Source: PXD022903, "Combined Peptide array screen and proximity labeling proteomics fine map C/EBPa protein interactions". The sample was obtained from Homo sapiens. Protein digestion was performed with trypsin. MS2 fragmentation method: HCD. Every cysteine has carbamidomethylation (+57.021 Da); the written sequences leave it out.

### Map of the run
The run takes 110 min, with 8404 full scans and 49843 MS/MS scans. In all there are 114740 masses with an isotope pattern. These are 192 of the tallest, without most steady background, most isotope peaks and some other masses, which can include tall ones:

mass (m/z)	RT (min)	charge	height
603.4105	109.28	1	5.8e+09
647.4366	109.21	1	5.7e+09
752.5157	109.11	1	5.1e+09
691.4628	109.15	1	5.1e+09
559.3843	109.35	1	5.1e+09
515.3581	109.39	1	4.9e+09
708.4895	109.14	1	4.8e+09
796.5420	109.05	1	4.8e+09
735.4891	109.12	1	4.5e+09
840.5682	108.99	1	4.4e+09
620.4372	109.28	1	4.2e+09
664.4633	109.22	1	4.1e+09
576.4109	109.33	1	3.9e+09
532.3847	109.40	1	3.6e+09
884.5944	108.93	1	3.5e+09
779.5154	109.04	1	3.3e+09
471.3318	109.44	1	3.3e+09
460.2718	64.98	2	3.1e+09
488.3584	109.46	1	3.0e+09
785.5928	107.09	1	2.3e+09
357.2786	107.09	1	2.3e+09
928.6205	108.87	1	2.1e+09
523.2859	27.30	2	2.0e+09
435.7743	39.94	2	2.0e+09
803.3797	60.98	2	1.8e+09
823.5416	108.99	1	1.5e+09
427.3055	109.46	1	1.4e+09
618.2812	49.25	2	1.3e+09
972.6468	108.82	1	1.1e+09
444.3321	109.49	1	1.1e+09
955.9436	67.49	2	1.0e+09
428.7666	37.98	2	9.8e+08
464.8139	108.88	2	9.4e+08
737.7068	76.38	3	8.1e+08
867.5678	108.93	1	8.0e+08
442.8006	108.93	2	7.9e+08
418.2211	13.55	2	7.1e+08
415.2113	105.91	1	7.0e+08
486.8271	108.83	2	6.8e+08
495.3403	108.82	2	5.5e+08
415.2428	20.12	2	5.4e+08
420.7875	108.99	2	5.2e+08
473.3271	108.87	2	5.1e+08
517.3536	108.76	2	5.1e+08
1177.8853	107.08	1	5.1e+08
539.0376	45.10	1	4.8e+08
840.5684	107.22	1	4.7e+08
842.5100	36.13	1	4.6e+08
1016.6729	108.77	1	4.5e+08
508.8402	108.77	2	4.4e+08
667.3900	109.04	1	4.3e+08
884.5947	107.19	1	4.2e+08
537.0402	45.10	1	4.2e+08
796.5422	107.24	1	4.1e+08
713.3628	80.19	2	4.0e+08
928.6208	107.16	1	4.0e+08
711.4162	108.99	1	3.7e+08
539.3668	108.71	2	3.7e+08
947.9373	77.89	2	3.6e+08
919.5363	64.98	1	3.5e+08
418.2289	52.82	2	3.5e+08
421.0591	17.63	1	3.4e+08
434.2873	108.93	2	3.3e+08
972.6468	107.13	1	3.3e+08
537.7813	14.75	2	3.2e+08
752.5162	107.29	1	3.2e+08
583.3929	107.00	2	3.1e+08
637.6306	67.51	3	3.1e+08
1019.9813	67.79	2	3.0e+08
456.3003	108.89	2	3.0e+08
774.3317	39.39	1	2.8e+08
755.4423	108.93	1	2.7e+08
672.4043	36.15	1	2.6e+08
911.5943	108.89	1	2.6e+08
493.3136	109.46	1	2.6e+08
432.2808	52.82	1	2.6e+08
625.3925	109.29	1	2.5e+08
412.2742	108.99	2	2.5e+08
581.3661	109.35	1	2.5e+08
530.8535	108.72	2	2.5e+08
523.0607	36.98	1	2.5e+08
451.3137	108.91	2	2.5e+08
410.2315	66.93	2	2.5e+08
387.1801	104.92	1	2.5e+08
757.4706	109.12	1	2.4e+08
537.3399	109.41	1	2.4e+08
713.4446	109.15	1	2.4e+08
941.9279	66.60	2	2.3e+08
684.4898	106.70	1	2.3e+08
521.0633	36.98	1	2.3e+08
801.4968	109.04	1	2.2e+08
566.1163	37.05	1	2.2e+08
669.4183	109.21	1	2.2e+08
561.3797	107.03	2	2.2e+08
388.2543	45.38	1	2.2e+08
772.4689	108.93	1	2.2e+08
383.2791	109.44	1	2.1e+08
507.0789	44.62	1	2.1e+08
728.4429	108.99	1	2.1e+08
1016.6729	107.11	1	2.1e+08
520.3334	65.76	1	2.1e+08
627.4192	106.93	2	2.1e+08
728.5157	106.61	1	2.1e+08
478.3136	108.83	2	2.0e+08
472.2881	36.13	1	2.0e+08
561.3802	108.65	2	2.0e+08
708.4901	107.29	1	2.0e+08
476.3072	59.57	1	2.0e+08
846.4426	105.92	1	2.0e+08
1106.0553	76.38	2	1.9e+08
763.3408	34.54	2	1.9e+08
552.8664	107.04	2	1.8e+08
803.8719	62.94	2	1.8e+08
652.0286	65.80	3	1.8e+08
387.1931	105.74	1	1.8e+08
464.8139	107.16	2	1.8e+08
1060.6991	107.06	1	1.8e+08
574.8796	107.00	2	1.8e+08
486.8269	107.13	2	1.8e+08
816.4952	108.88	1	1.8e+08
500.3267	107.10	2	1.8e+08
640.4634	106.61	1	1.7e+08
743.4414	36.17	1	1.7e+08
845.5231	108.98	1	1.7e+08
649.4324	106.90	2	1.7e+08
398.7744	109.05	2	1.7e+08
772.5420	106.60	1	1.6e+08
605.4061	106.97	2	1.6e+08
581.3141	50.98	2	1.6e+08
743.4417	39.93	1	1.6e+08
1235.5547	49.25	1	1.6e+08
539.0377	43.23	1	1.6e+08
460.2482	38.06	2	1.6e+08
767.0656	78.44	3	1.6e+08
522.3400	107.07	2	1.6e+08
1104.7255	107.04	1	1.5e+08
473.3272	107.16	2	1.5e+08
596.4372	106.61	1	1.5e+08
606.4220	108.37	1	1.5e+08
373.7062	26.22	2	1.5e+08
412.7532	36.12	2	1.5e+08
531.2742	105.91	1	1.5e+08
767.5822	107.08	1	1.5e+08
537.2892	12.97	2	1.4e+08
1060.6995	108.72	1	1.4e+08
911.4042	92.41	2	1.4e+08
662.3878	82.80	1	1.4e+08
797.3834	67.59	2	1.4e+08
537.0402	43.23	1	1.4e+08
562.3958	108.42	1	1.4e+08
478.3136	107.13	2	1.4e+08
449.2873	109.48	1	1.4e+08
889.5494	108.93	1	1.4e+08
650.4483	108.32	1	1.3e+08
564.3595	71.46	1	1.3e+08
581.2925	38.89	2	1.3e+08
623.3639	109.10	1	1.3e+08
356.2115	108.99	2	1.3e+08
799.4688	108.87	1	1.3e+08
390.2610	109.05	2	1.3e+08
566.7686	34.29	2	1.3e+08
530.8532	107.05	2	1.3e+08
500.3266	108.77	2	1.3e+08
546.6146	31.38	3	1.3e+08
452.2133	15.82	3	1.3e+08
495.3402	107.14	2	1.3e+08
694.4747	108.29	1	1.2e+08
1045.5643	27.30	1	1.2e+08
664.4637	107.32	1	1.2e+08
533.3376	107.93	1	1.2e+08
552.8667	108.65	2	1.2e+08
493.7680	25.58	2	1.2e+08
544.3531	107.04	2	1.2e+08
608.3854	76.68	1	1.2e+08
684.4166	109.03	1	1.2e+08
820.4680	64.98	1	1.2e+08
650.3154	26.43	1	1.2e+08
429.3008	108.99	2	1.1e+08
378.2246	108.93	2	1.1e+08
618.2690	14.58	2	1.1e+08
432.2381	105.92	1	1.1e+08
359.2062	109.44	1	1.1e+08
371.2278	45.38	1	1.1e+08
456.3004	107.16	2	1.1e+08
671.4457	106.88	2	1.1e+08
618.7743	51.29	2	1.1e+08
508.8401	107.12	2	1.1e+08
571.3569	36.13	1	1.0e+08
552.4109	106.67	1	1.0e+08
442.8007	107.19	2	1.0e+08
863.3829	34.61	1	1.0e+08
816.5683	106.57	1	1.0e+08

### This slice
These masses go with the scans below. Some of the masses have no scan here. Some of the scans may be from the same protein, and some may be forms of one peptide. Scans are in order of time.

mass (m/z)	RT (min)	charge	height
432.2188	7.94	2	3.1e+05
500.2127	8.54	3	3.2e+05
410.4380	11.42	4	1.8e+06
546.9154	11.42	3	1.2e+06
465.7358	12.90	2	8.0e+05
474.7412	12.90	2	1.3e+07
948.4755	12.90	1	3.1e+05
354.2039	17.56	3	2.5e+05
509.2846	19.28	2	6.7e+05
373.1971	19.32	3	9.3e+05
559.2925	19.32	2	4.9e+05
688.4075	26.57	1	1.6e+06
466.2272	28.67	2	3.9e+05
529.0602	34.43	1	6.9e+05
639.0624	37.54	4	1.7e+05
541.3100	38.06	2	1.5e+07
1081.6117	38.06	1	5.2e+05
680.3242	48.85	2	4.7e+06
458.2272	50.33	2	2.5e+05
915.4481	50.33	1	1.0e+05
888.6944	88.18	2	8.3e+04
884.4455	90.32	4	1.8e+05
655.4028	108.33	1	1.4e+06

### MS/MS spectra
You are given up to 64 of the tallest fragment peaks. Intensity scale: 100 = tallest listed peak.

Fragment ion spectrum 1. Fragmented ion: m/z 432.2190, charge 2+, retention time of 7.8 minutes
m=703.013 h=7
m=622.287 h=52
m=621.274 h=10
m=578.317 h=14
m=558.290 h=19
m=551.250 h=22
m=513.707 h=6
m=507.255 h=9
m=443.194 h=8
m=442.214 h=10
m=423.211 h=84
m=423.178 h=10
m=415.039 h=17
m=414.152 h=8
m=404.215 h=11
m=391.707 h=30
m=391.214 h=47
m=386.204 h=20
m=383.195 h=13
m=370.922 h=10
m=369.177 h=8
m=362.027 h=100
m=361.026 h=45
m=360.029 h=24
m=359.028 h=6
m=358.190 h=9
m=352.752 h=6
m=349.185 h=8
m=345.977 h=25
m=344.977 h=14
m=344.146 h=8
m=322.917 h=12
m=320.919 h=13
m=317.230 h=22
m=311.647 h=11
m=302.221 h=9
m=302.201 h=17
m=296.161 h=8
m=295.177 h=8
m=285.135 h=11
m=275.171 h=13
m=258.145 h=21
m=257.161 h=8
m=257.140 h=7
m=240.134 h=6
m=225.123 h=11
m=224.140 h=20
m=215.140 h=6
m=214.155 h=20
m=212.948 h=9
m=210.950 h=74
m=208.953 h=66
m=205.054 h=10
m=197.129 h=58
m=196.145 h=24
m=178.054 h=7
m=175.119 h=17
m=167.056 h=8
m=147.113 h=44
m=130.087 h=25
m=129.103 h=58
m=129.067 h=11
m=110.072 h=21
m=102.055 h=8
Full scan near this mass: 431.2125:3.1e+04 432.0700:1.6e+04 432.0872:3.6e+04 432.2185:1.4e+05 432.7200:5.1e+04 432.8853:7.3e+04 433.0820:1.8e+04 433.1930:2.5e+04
Ranked matches: {"QLAM[Oxidation]EQK": "99%"}
Protein: Dachshund homolog 1 (DACH1, Q9UI36)
What each peak is: 423.211 is parent-H2O++; 129.103 is y1-H2O; 622.287 is y5; 147.113 is y1; 130.087 is y1-NH3; 551.250 is y4; 258.145 is y2-NH3; 386.204 is y3-H2O; 224.140 is b2-H2O; 214.155 is a2; 558.290 is y5-CH4SO; 275.171 is y2; 404.215 is y3; 311.647 is y5++; 225.123 is b2-NH3; 442.214 is b4-H2O; 296.161 is b3-NH3; 443.194 is b4-NH3; 257.161 is y2-H2O; 295.177 is b3-H2O; 102.055 is immonium E

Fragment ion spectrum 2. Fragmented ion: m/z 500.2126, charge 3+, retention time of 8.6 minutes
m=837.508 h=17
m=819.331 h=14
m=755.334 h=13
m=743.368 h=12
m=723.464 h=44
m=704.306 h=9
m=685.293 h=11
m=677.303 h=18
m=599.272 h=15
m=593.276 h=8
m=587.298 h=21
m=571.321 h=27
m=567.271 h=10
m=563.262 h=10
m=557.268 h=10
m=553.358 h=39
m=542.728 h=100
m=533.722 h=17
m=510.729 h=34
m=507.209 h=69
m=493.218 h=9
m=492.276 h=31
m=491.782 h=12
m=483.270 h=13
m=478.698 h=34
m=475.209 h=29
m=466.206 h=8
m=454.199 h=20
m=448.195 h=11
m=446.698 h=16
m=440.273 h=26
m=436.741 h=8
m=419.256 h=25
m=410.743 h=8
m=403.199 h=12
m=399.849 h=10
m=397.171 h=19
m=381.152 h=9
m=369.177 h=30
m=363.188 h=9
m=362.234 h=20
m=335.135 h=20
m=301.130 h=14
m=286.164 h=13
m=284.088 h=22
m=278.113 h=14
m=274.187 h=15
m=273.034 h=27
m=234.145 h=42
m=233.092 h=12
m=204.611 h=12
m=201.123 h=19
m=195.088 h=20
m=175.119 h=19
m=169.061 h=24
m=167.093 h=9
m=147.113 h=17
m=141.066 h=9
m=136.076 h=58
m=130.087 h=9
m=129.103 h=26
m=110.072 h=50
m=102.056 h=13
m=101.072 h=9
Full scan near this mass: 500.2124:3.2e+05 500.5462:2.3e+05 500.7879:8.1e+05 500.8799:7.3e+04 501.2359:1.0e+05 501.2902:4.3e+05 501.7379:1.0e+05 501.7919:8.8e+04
Ranked matches: {"EGDLAGHDM[Oxidation]GHESK": "99%"}
Protein: Dachshund homolog 1 (DACH1, Q9UI36)
What each peak is: 542.728 is y10++; 507.209 is y9++; 110.072 is immonium H; 234.145 is y2; 478.698 is y8++; 510.729 is y10-CH4SO++; 475.209 is y9-CH4SO++; 129.103 is y1-H2O; 169.061 is b2-H2O; 284.088 is b3-H2O; 397.171 is b4-H2O; 533.722 is y10-H2O++; 147.113 is y1; 446.698 is y8-CH4SO++; 599.272 is y11++; 819.331 is y7; 755.334 is y7-CH4SO; 102.056 is a1; 685.293 is y13++; 399.849 is y11+++; 557.268 is y5; 567.271 is y11-CH4SO++; 704.306 is y6; 363.188 is y3; 130.087 is y1-NH3; 381.152 is int AGHD
Probably co-isolated: YNGLIHRK (2+), giving 278.113 is b2; 335.135 is b3; 440.273 is y3; 553.358 is y4; 723.464 is y6; 837.508 is y7

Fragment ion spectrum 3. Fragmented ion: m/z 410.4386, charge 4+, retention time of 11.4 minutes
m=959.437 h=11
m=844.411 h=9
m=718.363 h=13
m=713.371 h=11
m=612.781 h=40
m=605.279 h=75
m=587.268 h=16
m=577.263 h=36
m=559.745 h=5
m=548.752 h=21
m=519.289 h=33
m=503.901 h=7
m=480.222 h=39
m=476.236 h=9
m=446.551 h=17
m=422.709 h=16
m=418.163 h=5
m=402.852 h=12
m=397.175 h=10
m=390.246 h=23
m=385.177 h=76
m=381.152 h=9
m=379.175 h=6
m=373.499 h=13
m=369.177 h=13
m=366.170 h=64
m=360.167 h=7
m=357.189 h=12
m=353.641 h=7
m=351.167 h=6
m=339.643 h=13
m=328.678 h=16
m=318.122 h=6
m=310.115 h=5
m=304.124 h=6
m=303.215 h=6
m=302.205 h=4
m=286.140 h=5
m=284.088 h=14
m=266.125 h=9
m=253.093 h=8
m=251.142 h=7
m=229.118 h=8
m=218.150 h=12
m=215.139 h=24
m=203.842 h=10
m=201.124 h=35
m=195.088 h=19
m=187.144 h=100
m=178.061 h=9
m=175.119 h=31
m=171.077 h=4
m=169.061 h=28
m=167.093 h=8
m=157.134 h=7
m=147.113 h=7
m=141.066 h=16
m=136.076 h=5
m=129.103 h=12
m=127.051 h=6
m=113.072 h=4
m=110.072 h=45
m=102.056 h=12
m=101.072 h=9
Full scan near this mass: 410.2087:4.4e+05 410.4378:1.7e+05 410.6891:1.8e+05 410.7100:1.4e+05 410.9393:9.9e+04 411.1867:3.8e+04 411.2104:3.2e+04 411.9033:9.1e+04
Compared with scan 2, the neutral mass is about 140.11 Da heavier. Moved by the same mass, divided by the ion's charge: that scan's y6 to 844.411 (y7 here), y7 to 959.437 (y8 here), y8++ to 548.752 (y9++ here), y9++ to 577.263 (y10++ here), y10++ to 612.781 (y11++ here).
Ranked matches: {"EGDLAGHDMGHESKR": "99%"}
Protein: Dachshund homolog 1 (DACH1, Q9UI36)
What each peak is: 385.177 is y10+++; 366.170 is y9+++; 110.072 is immonium H; 612.781 is y11++; 480.222 is y8++; 577.263 is y10++; 201.124 is int DL-CO; 519.289 is y4; 175.119 is y1; 169.061 is b2-H2O; 390.246 is y3; 548.752 is y9++; 195.088 is int GH; 446.551 is y12+++; 422.709 is y7++; 328.678 is y5++; 284.088 is b3-H2O; 102.056 is a1; 357.189 is y6++; 959.437 is y8; 713.371 is y6; 397.175 is b4-H2O; 266.125 is int AGH; 381.152 is int AGHD; 844.411 is y7; 167.093 is int GH-CO; 253.093 is int HD; 229.118 is int DL; 251.142 is y4-H2O++; 503.901 is y14+++; 303.215 is y2; 286.140 is int GDL; 310.115 is int GHD

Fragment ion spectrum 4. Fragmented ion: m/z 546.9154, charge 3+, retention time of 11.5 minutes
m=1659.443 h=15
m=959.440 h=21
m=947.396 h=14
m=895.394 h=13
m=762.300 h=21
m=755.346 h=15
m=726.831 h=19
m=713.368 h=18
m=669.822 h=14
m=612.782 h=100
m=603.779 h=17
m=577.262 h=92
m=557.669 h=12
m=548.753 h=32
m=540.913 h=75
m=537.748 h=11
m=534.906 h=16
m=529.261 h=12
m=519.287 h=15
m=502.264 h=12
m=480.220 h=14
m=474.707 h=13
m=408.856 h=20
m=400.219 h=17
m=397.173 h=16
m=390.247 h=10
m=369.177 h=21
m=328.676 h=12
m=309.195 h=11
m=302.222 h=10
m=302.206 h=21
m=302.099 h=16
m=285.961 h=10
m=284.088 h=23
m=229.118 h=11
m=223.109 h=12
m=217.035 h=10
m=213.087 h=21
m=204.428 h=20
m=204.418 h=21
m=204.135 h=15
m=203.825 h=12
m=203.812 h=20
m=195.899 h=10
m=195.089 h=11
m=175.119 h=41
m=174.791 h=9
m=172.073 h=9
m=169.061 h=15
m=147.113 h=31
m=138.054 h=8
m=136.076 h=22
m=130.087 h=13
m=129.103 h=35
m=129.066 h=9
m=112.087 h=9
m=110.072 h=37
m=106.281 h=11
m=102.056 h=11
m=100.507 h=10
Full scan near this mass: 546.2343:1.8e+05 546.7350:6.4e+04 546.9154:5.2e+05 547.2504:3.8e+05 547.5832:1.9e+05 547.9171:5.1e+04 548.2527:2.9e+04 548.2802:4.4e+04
The same neutral mass as scan 3, in a different charge state and at about the same time. The peaks in common include scan 3's y4, y5++, y6, y8, y8++, y9++, y10++ and y11++.
Ranked matches: {"EGDLAGHDMGHESKR": "99%"}
Protein: Dachshund homolog 1 (DACH1, Q9UI36)
What each peak is: 612.782 is y11++; 577.262 is y10++; 540.913 is parent-H2O+++; 175.119 is y1; 110.072 is immonium H; 548.753 is y9++; 284.088 is b3-H2O; 959.440 is y8; 726.831 is y13++; 713.368 is y6; 603.779 is y11-H2O++; 302.099 is b3; 397.173 is b4-H2O; 755.346 is y14++; 519.287 is y4; 169.061 is b2-H2O; 480.220 is y8++; 328.676 is y5++; 502.264 is y4-NH3; 195.089 is int GH; 229.118 is int DL; 102.056 is a1; 390.247 is y3; 112.087 is immonium R-NH3; 129.066 is int AG

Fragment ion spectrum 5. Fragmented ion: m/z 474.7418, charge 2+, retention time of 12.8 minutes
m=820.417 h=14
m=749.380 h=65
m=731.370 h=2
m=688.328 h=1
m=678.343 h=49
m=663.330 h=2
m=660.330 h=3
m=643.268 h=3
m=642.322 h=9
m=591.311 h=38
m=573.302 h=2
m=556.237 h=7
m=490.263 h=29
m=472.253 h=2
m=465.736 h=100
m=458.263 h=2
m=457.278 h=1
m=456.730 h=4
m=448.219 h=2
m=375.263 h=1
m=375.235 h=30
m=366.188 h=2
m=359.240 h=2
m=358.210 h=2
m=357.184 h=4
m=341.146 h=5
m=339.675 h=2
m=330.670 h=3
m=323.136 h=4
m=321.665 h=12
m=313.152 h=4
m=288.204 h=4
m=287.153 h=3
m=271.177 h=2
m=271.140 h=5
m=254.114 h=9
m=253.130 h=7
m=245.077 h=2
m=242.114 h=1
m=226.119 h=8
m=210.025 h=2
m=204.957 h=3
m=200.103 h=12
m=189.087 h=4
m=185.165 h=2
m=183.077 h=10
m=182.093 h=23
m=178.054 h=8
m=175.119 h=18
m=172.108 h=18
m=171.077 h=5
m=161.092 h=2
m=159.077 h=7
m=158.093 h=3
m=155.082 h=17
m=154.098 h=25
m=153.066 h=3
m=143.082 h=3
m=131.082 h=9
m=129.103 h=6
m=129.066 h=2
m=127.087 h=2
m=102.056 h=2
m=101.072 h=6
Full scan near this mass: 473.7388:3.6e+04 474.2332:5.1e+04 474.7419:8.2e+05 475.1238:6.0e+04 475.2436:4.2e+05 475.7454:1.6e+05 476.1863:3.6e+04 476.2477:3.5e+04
Ranked matches: {"QAASTDSLR": "99%"}
Protein: Dachshund homolog 1 (DACH1, Q9UI36)
What each peak is: 465.736 is parent-H2O++; 749.380 is y7; 678.343 is y6; 591.311 is y5; 375.235 is y3; 490.263 is y4; 182.093 is b2-H2O; 175.119 is y1; 172.108 is a2; 820.417 is y8; 200.103 is b2; 183.077 is b2-NH3; 254.114 is b3-NH3; 131.082 is int AS-CO; 556.237 is b6-H2O; 159.077 is int AS; 253.130 is b3-H2O; 101.072 is a1; 271.140 is b3; 341.146 is b4-NH3; 171.077 is int ST-H2O; 189.087 is int ST; 288.204 is y2; 143.082 is int AA; 660.330 is y6-H2O; 330.670 is y6-H2O++; 158.093 is y1-NH3; 287.153 is y5-H2O++; 643.268 is b7-H2O; 271.177 is y2-NH3; 339.675 is y6++; 731.370 is y7-H2O; 358.210 is y3-NH3; 366.188 is y7-H2O++; 573.302 is y5-H2O; 161.092 is int ST-CO; 472.253 is y4-H2O

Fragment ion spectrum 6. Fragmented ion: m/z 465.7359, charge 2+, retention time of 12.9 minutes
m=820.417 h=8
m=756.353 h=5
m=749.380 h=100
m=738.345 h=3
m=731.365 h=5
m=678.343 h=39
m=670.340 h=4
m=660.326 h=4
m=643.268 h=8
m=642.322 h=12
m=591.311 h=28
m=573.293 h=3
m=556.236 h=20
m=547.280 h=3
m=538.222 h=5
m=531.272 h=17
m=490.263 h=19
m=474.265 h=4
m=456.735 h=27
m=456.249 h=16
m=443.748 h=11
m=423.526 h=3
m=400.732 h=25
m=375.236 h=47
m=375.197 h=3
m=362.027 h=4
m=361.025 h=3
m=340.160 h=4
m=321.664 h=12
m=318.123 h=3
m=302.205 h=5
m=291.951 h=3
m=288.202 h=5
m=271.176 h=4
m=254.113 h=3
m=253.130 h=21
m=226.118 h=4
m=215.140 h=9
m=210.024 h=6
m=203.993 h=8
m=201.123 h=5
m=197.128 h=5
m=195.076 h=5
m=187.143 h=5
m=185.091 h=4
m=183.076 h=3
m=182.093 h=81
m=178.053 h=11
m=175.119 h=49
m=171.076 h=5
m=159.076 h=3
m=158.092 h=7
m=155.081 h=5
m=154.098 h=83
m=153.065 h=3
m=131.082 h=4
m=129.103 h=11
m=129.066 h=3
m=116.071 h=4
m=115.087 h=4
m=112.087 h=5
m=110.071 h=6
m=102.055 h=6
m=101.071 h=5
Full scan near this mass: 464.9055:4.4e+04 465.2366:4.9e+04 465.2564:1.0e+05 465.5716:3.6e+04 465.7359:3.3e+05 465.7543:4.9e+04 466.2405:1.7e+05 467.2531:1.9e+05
Ranked matches: not identified

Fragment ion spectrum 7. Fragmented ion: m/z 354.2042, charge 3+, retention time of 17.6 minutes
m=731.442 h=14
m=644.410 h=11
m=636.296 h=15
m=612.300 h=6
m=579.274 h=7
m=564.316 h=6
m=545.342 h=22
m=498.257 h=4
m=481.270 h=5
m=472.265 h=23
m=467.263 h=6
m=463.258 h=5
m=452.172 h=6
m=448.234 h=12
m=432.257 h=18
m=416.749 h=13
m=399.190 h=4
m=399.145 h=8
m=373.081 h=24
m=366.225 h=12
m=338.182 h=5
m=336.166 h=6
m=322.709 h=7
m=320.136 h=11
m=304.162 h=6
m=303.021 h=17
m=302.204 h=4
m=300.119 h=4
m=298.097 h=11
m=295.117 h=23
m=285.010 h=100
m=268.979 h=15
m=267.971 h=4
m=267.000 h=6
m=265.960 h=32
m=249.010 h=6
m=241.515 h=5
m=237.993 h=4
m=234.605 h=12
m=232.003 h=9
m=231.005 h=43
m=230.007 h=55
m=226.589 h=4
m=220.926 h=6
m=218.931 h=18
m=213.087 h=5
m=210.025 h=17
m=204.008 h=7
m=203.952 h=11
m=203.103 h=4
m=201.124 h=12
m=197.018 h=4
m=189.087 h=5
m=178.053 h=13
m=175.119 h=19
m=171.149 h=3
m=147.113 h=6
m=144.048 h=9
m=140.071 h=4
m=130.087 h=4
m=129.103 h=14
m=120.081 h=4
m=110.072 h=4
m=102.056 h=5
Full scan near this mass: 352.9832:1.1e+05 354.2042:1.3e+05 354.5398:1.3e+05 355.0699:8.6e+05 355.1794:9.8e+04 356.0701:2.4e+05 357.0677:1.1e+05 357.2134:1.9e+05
Ranked matches: {"VETSVIKER": "99%"}
Protein: Dachshund homolog 1 (DACH1, Q9UI36)
What each peak is: 472.265 is y8-H2O++; 545.342 is y4; 175.119 is y1; 432.257 is y3; 731.442 is y6; 416.749 is y7++; 366.225 is y6++; 201.124 is a2; 644.410 is y5; 322.709 is y5++; 304.162 is y2; 102.056 is immonium E; 481.270 is y8++; 498.257 is b5-H2O; 399.190 is b4-H2O

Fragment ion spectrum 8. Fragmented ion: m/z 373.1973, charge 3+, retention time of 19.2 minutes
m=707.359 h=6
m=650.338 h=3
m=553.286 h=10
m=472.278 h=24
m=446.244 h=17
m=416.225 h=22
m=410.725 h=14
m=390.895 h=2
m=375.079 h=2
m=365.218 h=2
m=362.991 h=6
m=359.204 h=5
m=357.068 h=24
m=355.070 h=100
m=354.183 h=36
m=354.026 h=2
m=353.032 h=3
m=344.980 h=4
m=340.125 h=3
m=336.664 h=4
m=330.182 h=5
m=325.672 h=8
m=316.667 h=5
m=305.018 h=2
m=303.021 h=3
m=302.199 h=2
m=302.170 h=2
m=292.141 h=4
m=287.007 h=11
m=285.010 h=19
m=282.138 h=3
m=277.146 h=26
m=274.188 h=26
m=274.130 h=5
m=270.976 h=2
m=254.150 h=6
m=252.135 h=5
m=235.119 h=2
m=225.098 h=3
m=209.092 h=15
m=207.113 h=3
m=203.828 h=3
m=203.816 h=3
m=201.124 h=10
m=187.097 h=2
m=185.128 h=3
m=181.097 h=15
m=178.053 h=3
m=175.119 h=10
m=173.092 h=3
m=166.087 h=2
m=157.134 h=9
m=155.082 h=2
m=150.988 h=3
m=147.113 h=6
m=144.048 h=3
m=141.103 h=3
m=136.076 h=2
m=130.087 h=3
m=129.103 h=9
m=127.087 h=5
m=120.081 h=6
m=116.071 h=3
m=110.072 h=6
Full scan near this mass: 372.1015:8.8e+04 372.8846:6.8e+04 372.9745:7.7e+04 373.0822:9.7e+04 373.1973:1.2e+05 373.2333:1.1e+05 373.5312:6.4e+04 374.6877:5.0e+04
Ranked matches: {"EPALGPHGPSR": "99%"}
Protein: Isoform 2 of Ribonucleoprotein PTB-binding 1 (RAVER1, Q8IY67-2)
What each peak is: 354.183 is y7++; 277.146 is y5++; 416.225 is y4; 446.244 is y9++; 209.092 is b2-H2O; 410.725 is y8++; 553.286 is y5; 175.119 is y1; 325.672 is y6++; 707.359 is y7; 110.072 is immonium H; 359.204 is y3; 330.182 is y10+++; 316.667 is y6-H2O++; 292.141 is int GPH; 650.338 is y6

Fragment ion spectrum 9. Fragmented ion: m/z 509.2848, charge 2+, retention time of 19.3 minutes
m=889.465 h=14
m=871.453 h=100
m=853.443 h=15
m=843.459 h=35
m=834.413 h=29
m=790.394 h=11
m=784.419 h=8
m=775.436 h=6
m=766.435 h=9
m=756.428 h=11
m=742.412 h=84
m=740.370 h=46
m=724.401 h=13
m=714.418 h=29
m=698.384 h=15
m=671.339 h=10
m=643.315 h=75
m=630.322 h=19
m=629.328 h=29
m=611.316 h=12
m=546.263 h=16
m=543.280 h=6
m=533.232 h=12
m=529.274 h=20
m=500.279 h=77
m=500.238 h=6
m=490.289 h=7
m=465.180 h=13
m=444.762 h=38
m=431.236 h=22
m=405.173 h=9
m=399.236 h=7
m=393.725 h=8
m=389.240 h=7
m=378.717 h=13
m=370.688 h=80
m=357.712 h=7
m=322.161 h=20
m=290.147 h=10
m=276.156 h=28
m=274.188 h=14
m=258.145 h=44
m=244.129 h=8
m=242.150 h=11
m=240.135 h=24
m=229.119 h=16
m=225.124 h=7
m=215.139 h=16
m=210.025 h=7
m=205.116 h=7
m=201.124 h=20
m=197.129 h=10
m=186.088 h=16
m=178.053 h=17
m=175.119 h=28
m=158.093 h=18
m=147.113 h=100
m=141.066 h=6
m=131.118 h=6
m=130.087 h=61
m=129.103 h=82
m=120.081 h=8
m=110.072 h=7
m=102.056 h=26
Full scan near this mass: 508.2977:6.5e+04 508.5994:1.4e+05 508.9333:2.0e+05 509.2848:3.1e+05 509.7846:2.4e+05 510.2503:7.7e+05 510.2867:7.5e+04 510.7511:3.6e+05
Ranked matches: {"ELRETLEK": "99%"}
Protein: Dachshund homolog 1 (DACH1, Q9UI36)
What each peak is: 147.113 is y1; 871.453 is b7; 742.412 is b6; 129.103 is y1-H2O; 500.279 is parent-H2O++; 130.087 is y1-NH3; 258.145 is y2-H2O; 444.762 is y7++; 843.459 is a7; 714.418 is a6; 629.328 is b5; 276.156 is y2; 102.056 is a1; 215.139 is a2; 853.443 is b7-H2O; 724.401 is b6-H2O; 611.316 is b5-H2O; 225.124 is b2-H2O; 399.236 is b3; 389.240 is y3; 490.289 is y4; 775.436 is y6

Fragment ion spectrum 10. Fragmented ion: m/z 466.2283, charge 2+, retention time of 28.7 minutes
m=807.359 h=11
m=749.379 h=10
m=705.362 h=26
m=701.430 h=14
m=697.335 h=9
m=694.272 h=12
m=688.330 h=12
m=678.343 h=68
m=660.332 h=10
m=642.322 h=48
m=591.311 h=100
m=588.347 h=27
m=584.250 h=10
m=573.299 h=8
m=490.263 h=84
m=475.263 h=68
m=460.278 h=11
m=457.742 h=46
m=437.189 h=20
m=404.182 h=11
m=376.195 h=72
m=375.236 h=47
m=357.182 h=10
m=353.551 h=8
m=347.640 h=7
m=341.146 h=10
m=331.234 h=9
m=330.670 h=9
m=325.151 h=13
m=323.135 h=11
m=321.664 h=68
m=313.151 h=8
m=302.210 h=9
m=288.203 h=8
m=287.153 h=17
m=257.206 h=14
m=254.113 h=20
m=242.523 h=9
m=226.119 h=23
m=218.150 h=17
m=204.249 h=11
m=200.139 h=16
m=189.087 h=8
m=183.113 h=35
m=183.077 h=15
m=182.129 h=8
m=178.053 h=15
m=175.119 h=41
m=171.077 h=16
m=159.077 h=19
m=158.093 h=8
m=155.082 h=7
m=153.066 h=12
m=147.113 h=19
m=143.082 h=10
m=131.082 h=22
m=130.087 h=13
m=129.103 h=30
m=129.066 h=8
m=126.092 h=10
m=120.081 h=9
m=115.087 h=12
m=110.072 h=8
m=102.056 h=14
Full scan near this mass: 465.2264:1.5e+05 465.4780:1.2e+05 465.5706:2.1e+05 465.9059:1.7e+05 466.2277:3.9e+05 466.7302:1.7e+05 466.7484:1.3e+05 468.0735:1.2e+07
Compared with scan 5, the neutral mass is about 17.03 Da lighter. Shared peaks include scan 5's y1, y2, y3, y4, y5, y6 and y7. Moved by the same mass: scan 5's b2 to 183.077, b3 to 254.113.
Ranked matches: {"[Gln->pyro-Glu]-QAASTDSLR": "99%"}
Protein: Dachshund homolog 1 (DACH1, Q9UI36)
What each peak is: 591.311 is y5; 490.263 is y4; 678.343 is y6; 375.236 is y3; 175.119 is y1; 226.119 is a3; 254.113 is b3; 287.153 is y5-H2O++; 183.077 is b2; 323.135 is b4-H2O; 660.332 is y6-H2O; 749.379 is y7; 341.146 is b4; 330.670 is y6-H2O++; 573.299 is y5-H2O; 313.151 is a4; 288.203 is y2; 158.093 is y1-NH3; 155.082 is a2

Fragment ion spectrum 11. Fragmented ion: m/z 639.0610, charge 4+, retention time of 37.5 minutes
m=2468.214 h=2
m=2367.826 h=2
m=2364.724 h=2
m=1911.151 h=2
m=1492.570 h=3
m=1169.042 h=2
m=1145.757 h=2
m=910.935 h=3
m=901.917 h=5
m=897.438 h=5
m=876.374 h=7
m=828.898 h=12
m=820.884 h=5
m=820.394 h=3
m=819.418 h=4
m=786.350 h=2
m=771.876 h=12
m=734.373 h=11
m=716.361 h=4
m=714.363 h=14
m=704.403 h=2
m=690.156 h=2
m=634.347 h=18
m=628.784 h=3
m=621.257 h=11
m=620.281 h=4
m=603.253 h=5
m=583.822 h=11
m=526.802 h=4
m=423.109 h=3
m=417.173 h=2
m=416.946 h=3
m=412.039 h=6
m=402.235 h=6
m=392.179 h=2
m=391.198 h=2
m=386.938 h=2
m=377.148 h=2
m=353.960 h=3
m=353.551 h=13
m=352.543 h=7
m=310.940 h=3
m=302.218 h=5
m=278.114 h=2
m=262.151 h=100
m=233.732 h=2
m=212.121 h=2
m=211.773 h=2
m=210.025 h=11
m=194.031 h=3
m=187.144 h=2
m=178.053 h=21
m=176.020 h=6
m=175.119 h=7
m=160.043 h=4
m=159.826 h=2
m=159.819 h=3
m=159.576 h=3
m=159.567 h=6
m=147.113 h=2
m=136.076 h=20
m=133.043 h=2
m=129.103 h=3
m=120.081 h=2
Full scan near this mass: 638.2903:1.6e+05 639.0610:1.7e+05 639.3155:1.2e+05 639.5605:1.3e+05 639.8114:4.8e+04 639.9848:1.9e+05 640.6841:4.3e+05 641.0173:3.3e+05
Ranked matches: {"KDFETLYNDCTNASSRPGRPPK": "90%"}
Protein: Dachshund homolog 1 (DACH1, Q9UI36)
What each peak is: 136.076 is immonium Y; 634.347 is y12++; 714.363 is y13++; 828.898 is y15++; 771.876 is y14++; 734.373 is b6; 583.822 is y11++; 901.917 is y16-NH3++; 897.438 is b7; 526.802 is y10++; 716.361 is b6-H2O; 129.103 is y1-H2O; 391.198 is b3; 120.081 is immonium F; 133.043 is immonium C(cam); 147.113 is y1

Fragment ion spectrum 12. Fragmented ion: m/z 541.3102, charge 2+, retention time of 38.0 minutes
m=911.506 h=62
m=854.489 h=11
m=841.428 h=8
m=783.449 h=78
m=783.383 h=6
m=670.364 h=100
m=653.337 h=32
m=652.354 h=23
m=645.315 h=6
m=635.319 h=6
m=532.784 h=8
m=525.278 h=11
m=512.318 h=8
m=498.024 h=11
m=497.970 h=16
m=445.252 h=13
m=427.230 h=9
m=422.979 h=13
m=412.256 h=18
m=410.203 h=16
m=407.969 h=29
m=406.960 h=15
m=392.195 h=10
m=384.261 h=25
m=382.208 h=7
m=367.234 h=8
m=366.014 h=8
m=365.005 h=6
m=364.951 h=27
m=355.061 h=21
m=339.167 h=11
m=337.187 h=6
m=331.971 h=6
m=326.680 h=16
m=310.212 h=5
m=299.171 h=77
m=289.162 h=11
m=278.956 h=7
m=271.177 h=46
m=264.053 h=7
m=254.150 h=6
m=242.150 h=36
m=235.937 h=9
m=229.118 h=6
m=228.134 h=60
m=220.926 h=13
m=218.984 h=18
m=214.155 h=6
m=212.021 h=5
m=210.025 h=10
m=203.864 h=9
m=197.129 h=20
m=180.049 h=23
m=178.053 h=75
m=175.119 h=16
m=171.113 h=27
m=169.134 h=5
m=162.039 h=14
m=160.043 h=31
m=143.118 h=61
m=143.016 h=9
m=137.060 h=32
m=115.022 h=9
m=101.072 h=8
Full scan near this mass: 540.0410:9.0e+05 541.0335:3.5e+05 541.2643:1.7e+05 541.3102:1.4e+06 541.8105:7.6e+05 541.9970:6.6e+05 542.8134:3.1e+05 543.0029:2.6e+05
Ranked matches: {"GLGAIQPGVNR": "99%"}
Protein: Dachshund homolog 1 (DACH1, Q9UI36) (or a close relative)
What each peak is: 670.364 is y6; 783.449 is y7; 299.171 is b4; 911.506 is y9; 143.118 is a2; 228.134 is b3; 271.177 is a4; 242.150 is int IQ; 653.337 is y6-NH3; 171.113 is b2; 384.261 is a5; 412.256 is b5; 175.119 is y1; 445.252 is y4; 525.278 is y5-NH3; 289.162 is y2; 854.489 is y8; 101.072 is immonium Q; 382.208 is int QPGV; 254.150 is int PGV; 214.155 is int IQ-CO

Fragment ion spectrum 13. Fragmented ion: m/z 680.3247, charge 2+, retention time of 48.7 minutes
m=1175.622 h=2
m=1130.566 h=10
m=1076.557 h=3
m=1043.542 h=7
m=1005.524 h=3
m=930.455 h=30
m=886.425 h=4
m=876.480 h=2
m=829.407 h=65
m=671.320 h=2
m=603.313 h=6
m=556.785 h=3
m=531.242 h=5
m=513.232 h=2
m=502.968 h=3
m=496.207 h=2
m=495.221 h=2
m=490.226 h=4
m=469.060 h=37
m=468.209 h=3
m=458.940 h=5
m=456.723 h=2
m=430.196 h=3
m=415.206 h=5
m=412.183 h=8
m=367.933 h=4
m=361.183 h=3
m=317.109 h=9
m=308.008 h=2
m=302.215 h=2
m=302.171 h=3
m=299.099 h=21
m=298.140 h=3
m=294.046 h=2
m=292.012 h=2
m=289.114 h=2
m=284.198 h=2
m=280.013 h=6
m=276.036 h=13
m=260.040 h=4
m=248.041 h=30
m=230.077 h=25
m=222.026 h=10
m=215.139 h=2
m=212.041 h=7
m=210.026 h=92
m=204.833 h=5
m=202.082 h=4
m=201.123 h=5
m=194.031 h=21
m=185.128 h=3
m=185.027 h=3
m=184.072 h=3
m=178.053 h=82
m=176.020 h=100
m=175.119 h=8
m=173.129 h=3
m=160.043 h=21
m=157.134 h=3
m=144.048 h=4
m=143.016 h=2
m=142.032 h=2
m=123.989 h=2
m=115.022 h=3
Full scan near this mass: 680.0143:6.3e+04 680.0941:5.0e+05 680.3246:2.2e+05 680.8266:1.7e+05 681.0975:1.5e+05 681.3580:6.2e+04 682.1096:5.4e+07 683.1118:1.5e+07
Ranked matches: {"NDSLTPEIEADR": "99%"}
Protein: Dachshund homolog 1 (DACH1, Q9UI36)
What each peak is: 829.407 is y7; 930.455 is y8; 230.077 is b2; 299.099 is b3-H2O; 1130.566 is y10; 317.109 is b3; 412.183 is b4-H2O; 175.119 is y1; 1043.542 is y9; 603.313 is y5; 415.206 is y7++; 531.242 is b5; 202.082 is a2; 490.226 is y4; 361.183 is y3; 302.171 is int SLT; 556.785 is y10-H2O++; 430.196 is b4; 513.232 is b5-H2O; 671.320 is parent-H2O++; 289.114 is a3; 456.723 is y8-H2O++

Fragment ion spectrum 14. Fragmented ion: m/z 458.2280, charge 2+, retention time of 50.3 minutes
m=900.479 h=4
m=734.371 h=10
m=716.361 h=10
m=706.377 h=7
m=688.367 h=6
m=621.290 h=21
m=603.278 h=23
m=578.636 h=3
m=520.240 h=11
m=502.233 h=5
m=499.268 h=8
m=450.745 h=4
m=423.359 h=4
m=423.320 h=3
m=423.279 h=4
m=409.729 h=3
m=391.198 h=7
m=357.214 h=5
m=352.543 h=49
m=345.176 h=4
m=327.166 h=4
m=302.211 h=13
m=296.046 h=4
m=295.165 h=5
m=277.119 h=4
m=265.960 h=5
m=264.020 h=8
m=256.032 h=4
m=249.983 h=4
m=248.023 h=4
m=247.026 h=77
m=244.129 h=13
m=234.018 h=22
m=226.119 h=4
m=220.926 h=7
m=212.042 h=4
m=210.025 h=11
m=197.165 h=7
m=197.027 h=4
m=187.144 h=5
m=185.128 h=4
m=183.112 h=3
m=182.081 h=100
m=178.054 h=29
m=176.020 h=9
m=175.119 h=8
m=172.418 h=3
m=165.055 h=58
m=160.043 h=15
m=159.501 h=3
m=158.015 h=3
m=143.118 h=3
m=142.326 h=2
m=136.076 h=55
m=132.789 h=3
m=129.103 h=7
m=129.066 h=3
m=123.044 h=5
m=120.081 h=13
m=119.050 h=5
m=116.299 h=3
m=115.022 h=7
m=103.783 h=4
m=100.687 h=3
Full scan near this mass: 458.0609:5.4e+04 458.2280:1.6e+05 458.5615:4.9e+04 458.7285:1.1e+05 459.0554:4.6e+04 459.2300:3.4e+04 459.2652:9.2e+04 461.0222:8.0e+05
Ranked matches: {"KDFETLY": "98%"}
Protein: Dachshund homolog 1 (DACH1, Q9UI36)
What each peak is: 182.081 is y1; 136.076 is immonium Y; 603.278 is b5-H2O; 621.290 is b5; 120.081 is immonium F; 244.129 is b2; 520.240 is b4; 734.371 is b6; 716.361 is b6-H2O; 391.198 is b3; 706.377 is a6; 502.233 is b4-H2O; 295.165 is y2; 226.119 is b2-H2O

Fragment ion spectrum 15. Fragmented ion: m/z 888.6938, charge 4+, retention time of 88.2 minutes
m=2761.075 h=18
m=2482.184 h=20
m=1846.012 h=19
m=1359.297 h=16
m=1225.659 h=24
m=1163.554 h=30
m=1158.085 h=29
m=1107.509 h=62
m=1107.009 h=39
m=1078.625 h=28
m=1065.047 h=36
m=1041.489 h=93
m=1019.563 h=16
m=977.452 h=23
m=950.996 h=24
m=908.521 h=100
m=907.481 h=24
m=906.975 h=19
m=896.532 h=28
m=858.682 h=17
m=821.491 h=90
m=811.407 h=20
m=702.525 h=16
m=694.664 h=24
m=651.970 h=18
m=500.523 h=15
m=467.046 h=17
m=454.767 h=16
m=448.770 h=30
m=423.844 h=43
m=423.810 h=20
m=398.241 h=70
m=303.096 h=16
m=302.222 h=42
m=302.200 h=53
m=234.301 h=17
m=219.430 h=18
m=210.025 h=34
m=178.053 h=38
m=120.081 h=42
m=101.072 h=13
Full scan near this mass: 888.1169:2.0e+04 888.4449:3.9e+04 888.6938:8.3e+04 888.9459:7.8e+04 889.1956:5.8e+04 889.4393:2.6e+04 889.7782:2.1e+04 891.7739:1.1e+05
Ranked matches: {"TESSSDRIPVHQNGLSMNQMLM[Oxidation]GLSPNVLPGPK selected as M+1": "90%"}
Protein: Dachshund homolog 1 (DACH1, Q9UI36)
What each peak is: 908.521 is y9; 1041.489 is b19++; 821.491 is y8; 398.241 is y4; 1107.509 is b20++ M+1; 1107.009 is b20++; 1163.554 is b21++; 1078.625 is y11; 694.664 is b19+++; 1225.659 is y12; 977.452 is b18++; 811.407 is b15++; 651.970 is b18+++; 454.767 is y9++; 101.072 is immonium Q

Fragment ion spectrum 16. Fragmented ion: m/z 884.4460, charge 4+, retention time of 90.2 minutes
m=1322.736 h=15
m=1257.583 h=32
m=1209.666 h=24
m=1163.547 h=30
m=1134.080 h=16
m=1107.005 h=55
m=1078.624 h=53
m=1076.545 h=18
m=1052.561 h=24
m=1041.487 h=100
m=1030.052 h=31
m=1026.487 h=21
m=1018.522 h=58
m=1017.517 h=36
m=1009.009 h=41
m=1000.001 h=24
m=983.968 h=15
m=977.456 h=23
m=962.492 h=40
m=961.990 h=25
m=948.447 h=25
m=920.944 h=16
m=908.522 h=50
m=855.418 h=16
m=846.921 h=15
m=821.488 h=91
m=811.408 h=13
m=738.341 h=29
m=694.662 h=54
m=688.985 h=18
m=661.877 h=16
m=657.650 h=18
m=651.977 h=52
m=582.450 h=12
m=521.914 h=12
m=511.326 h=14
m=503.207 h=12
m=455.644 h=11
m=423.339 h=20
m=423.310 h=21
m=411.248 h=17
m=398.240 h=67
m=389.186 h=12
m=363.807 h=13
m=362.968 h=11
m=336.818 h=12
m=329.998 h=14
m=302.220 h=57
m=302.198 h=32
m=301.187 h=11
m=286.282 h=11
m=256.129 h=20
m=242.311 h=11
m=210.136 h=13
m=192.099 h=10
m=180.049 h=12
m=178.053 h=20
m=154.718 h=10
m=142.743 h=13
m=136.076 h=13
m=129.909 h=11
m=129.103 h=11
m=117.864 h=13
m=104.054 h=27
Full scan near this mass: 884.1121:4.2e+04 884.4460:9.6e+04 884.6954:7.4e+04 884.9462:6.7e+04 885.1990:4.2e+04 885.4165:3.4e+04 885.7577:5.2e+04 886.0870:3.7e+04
Ranked matches: {"TESSSDRIPVHQNGLSMNQMLMGLSPNVLPGPK": "90%"}
Protein: Dachshund homolog 1 (DACH1, Q9UI36)
What each peak is: 1041.487 is b19++; 821.488 is y8; 398.240 is y4; 1107.005 is b20++; 694.662 is b19+++; 1078.624 is y11; 651.977 is b18+++; 908.522 is y9; 1257.583 is b23++; 1163.547 is b21++; 738.341 is b20+++; 104.054 is immonium M; 1209.666 is y12; 977.456 is b18++; 411.248 is y8++; 661.877 is y13++; 511.326 is y5; 811.408 is b15++; 389.186 is int GLSM; 129.103 is y1-H2O; 301.187 is y3

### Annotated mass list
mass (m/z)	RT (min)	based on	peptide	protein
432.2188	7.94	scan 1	QLAM[Oxidation]EQK	DACH1
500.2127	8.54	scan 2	EGDLAGHDM[Oxidation]GHESK	DACH1
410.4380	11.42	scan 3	EGDLAGHDMGHESKR	DACH1
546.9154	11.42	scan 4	EGDLAGHDMGHESKR	DACH1
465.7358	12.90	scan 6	unknown	-
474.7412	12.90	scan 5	QAASTDSLR	DACH1
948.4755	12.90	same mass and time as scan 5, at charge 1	QAASTDSLR	DACH1
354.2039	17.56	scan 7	VETSVIKER	DACH1
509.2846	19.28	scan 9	ELRETLEK	DACH1
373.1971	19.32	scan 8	EPALGPHGPSR	RAVER1
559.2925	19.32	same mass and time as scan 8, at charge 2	EPALGPHGPSR	RAVER1
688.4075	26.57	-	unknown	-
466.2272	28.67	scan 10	[Gln->pyro-Glu]-QAASTDSLR	DACH1
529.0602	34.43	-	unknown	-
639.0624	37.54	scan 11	KDFETLYNDCTNASSRPGRPPK	DACH1
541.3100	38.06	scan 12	GLGAIQPGVNR	DACH1 (or a close relative)
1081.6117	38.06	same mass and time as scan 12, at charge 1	GLGAIQPGVNR	DACH1 (or a close relative)
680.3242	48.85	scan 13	NDSLTPEIEADR	DACH1
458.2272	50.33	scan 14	KDFETLY	DACH1
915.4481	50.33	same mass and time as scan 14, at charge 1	KDFETLY	DACH1
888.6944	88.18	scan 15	TESSSDRIPVHQNGLSMNQMLM[Oxidation]GLSPNVLPGPK selected as M+1	DACH1
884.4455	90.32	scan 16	TESSSDRIPVHQNGLSMNQMLMGLSPNVLPGPK	DACH1
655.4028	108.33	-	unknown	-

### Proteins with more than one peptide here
- Scans 1, 2, 3, 4, 5, 7, 9, 10, 11, 12, 13, 14, 15 and 16: 11 peptides of Dachshund homolog 1 (DACH1, Q9UI36). These scans cover residues 253-263, 270-291, 479-487, 523-570, 659-673, 712-720 and 723-734 of its 758 residues. 1 of the peptides could also come from a close relative.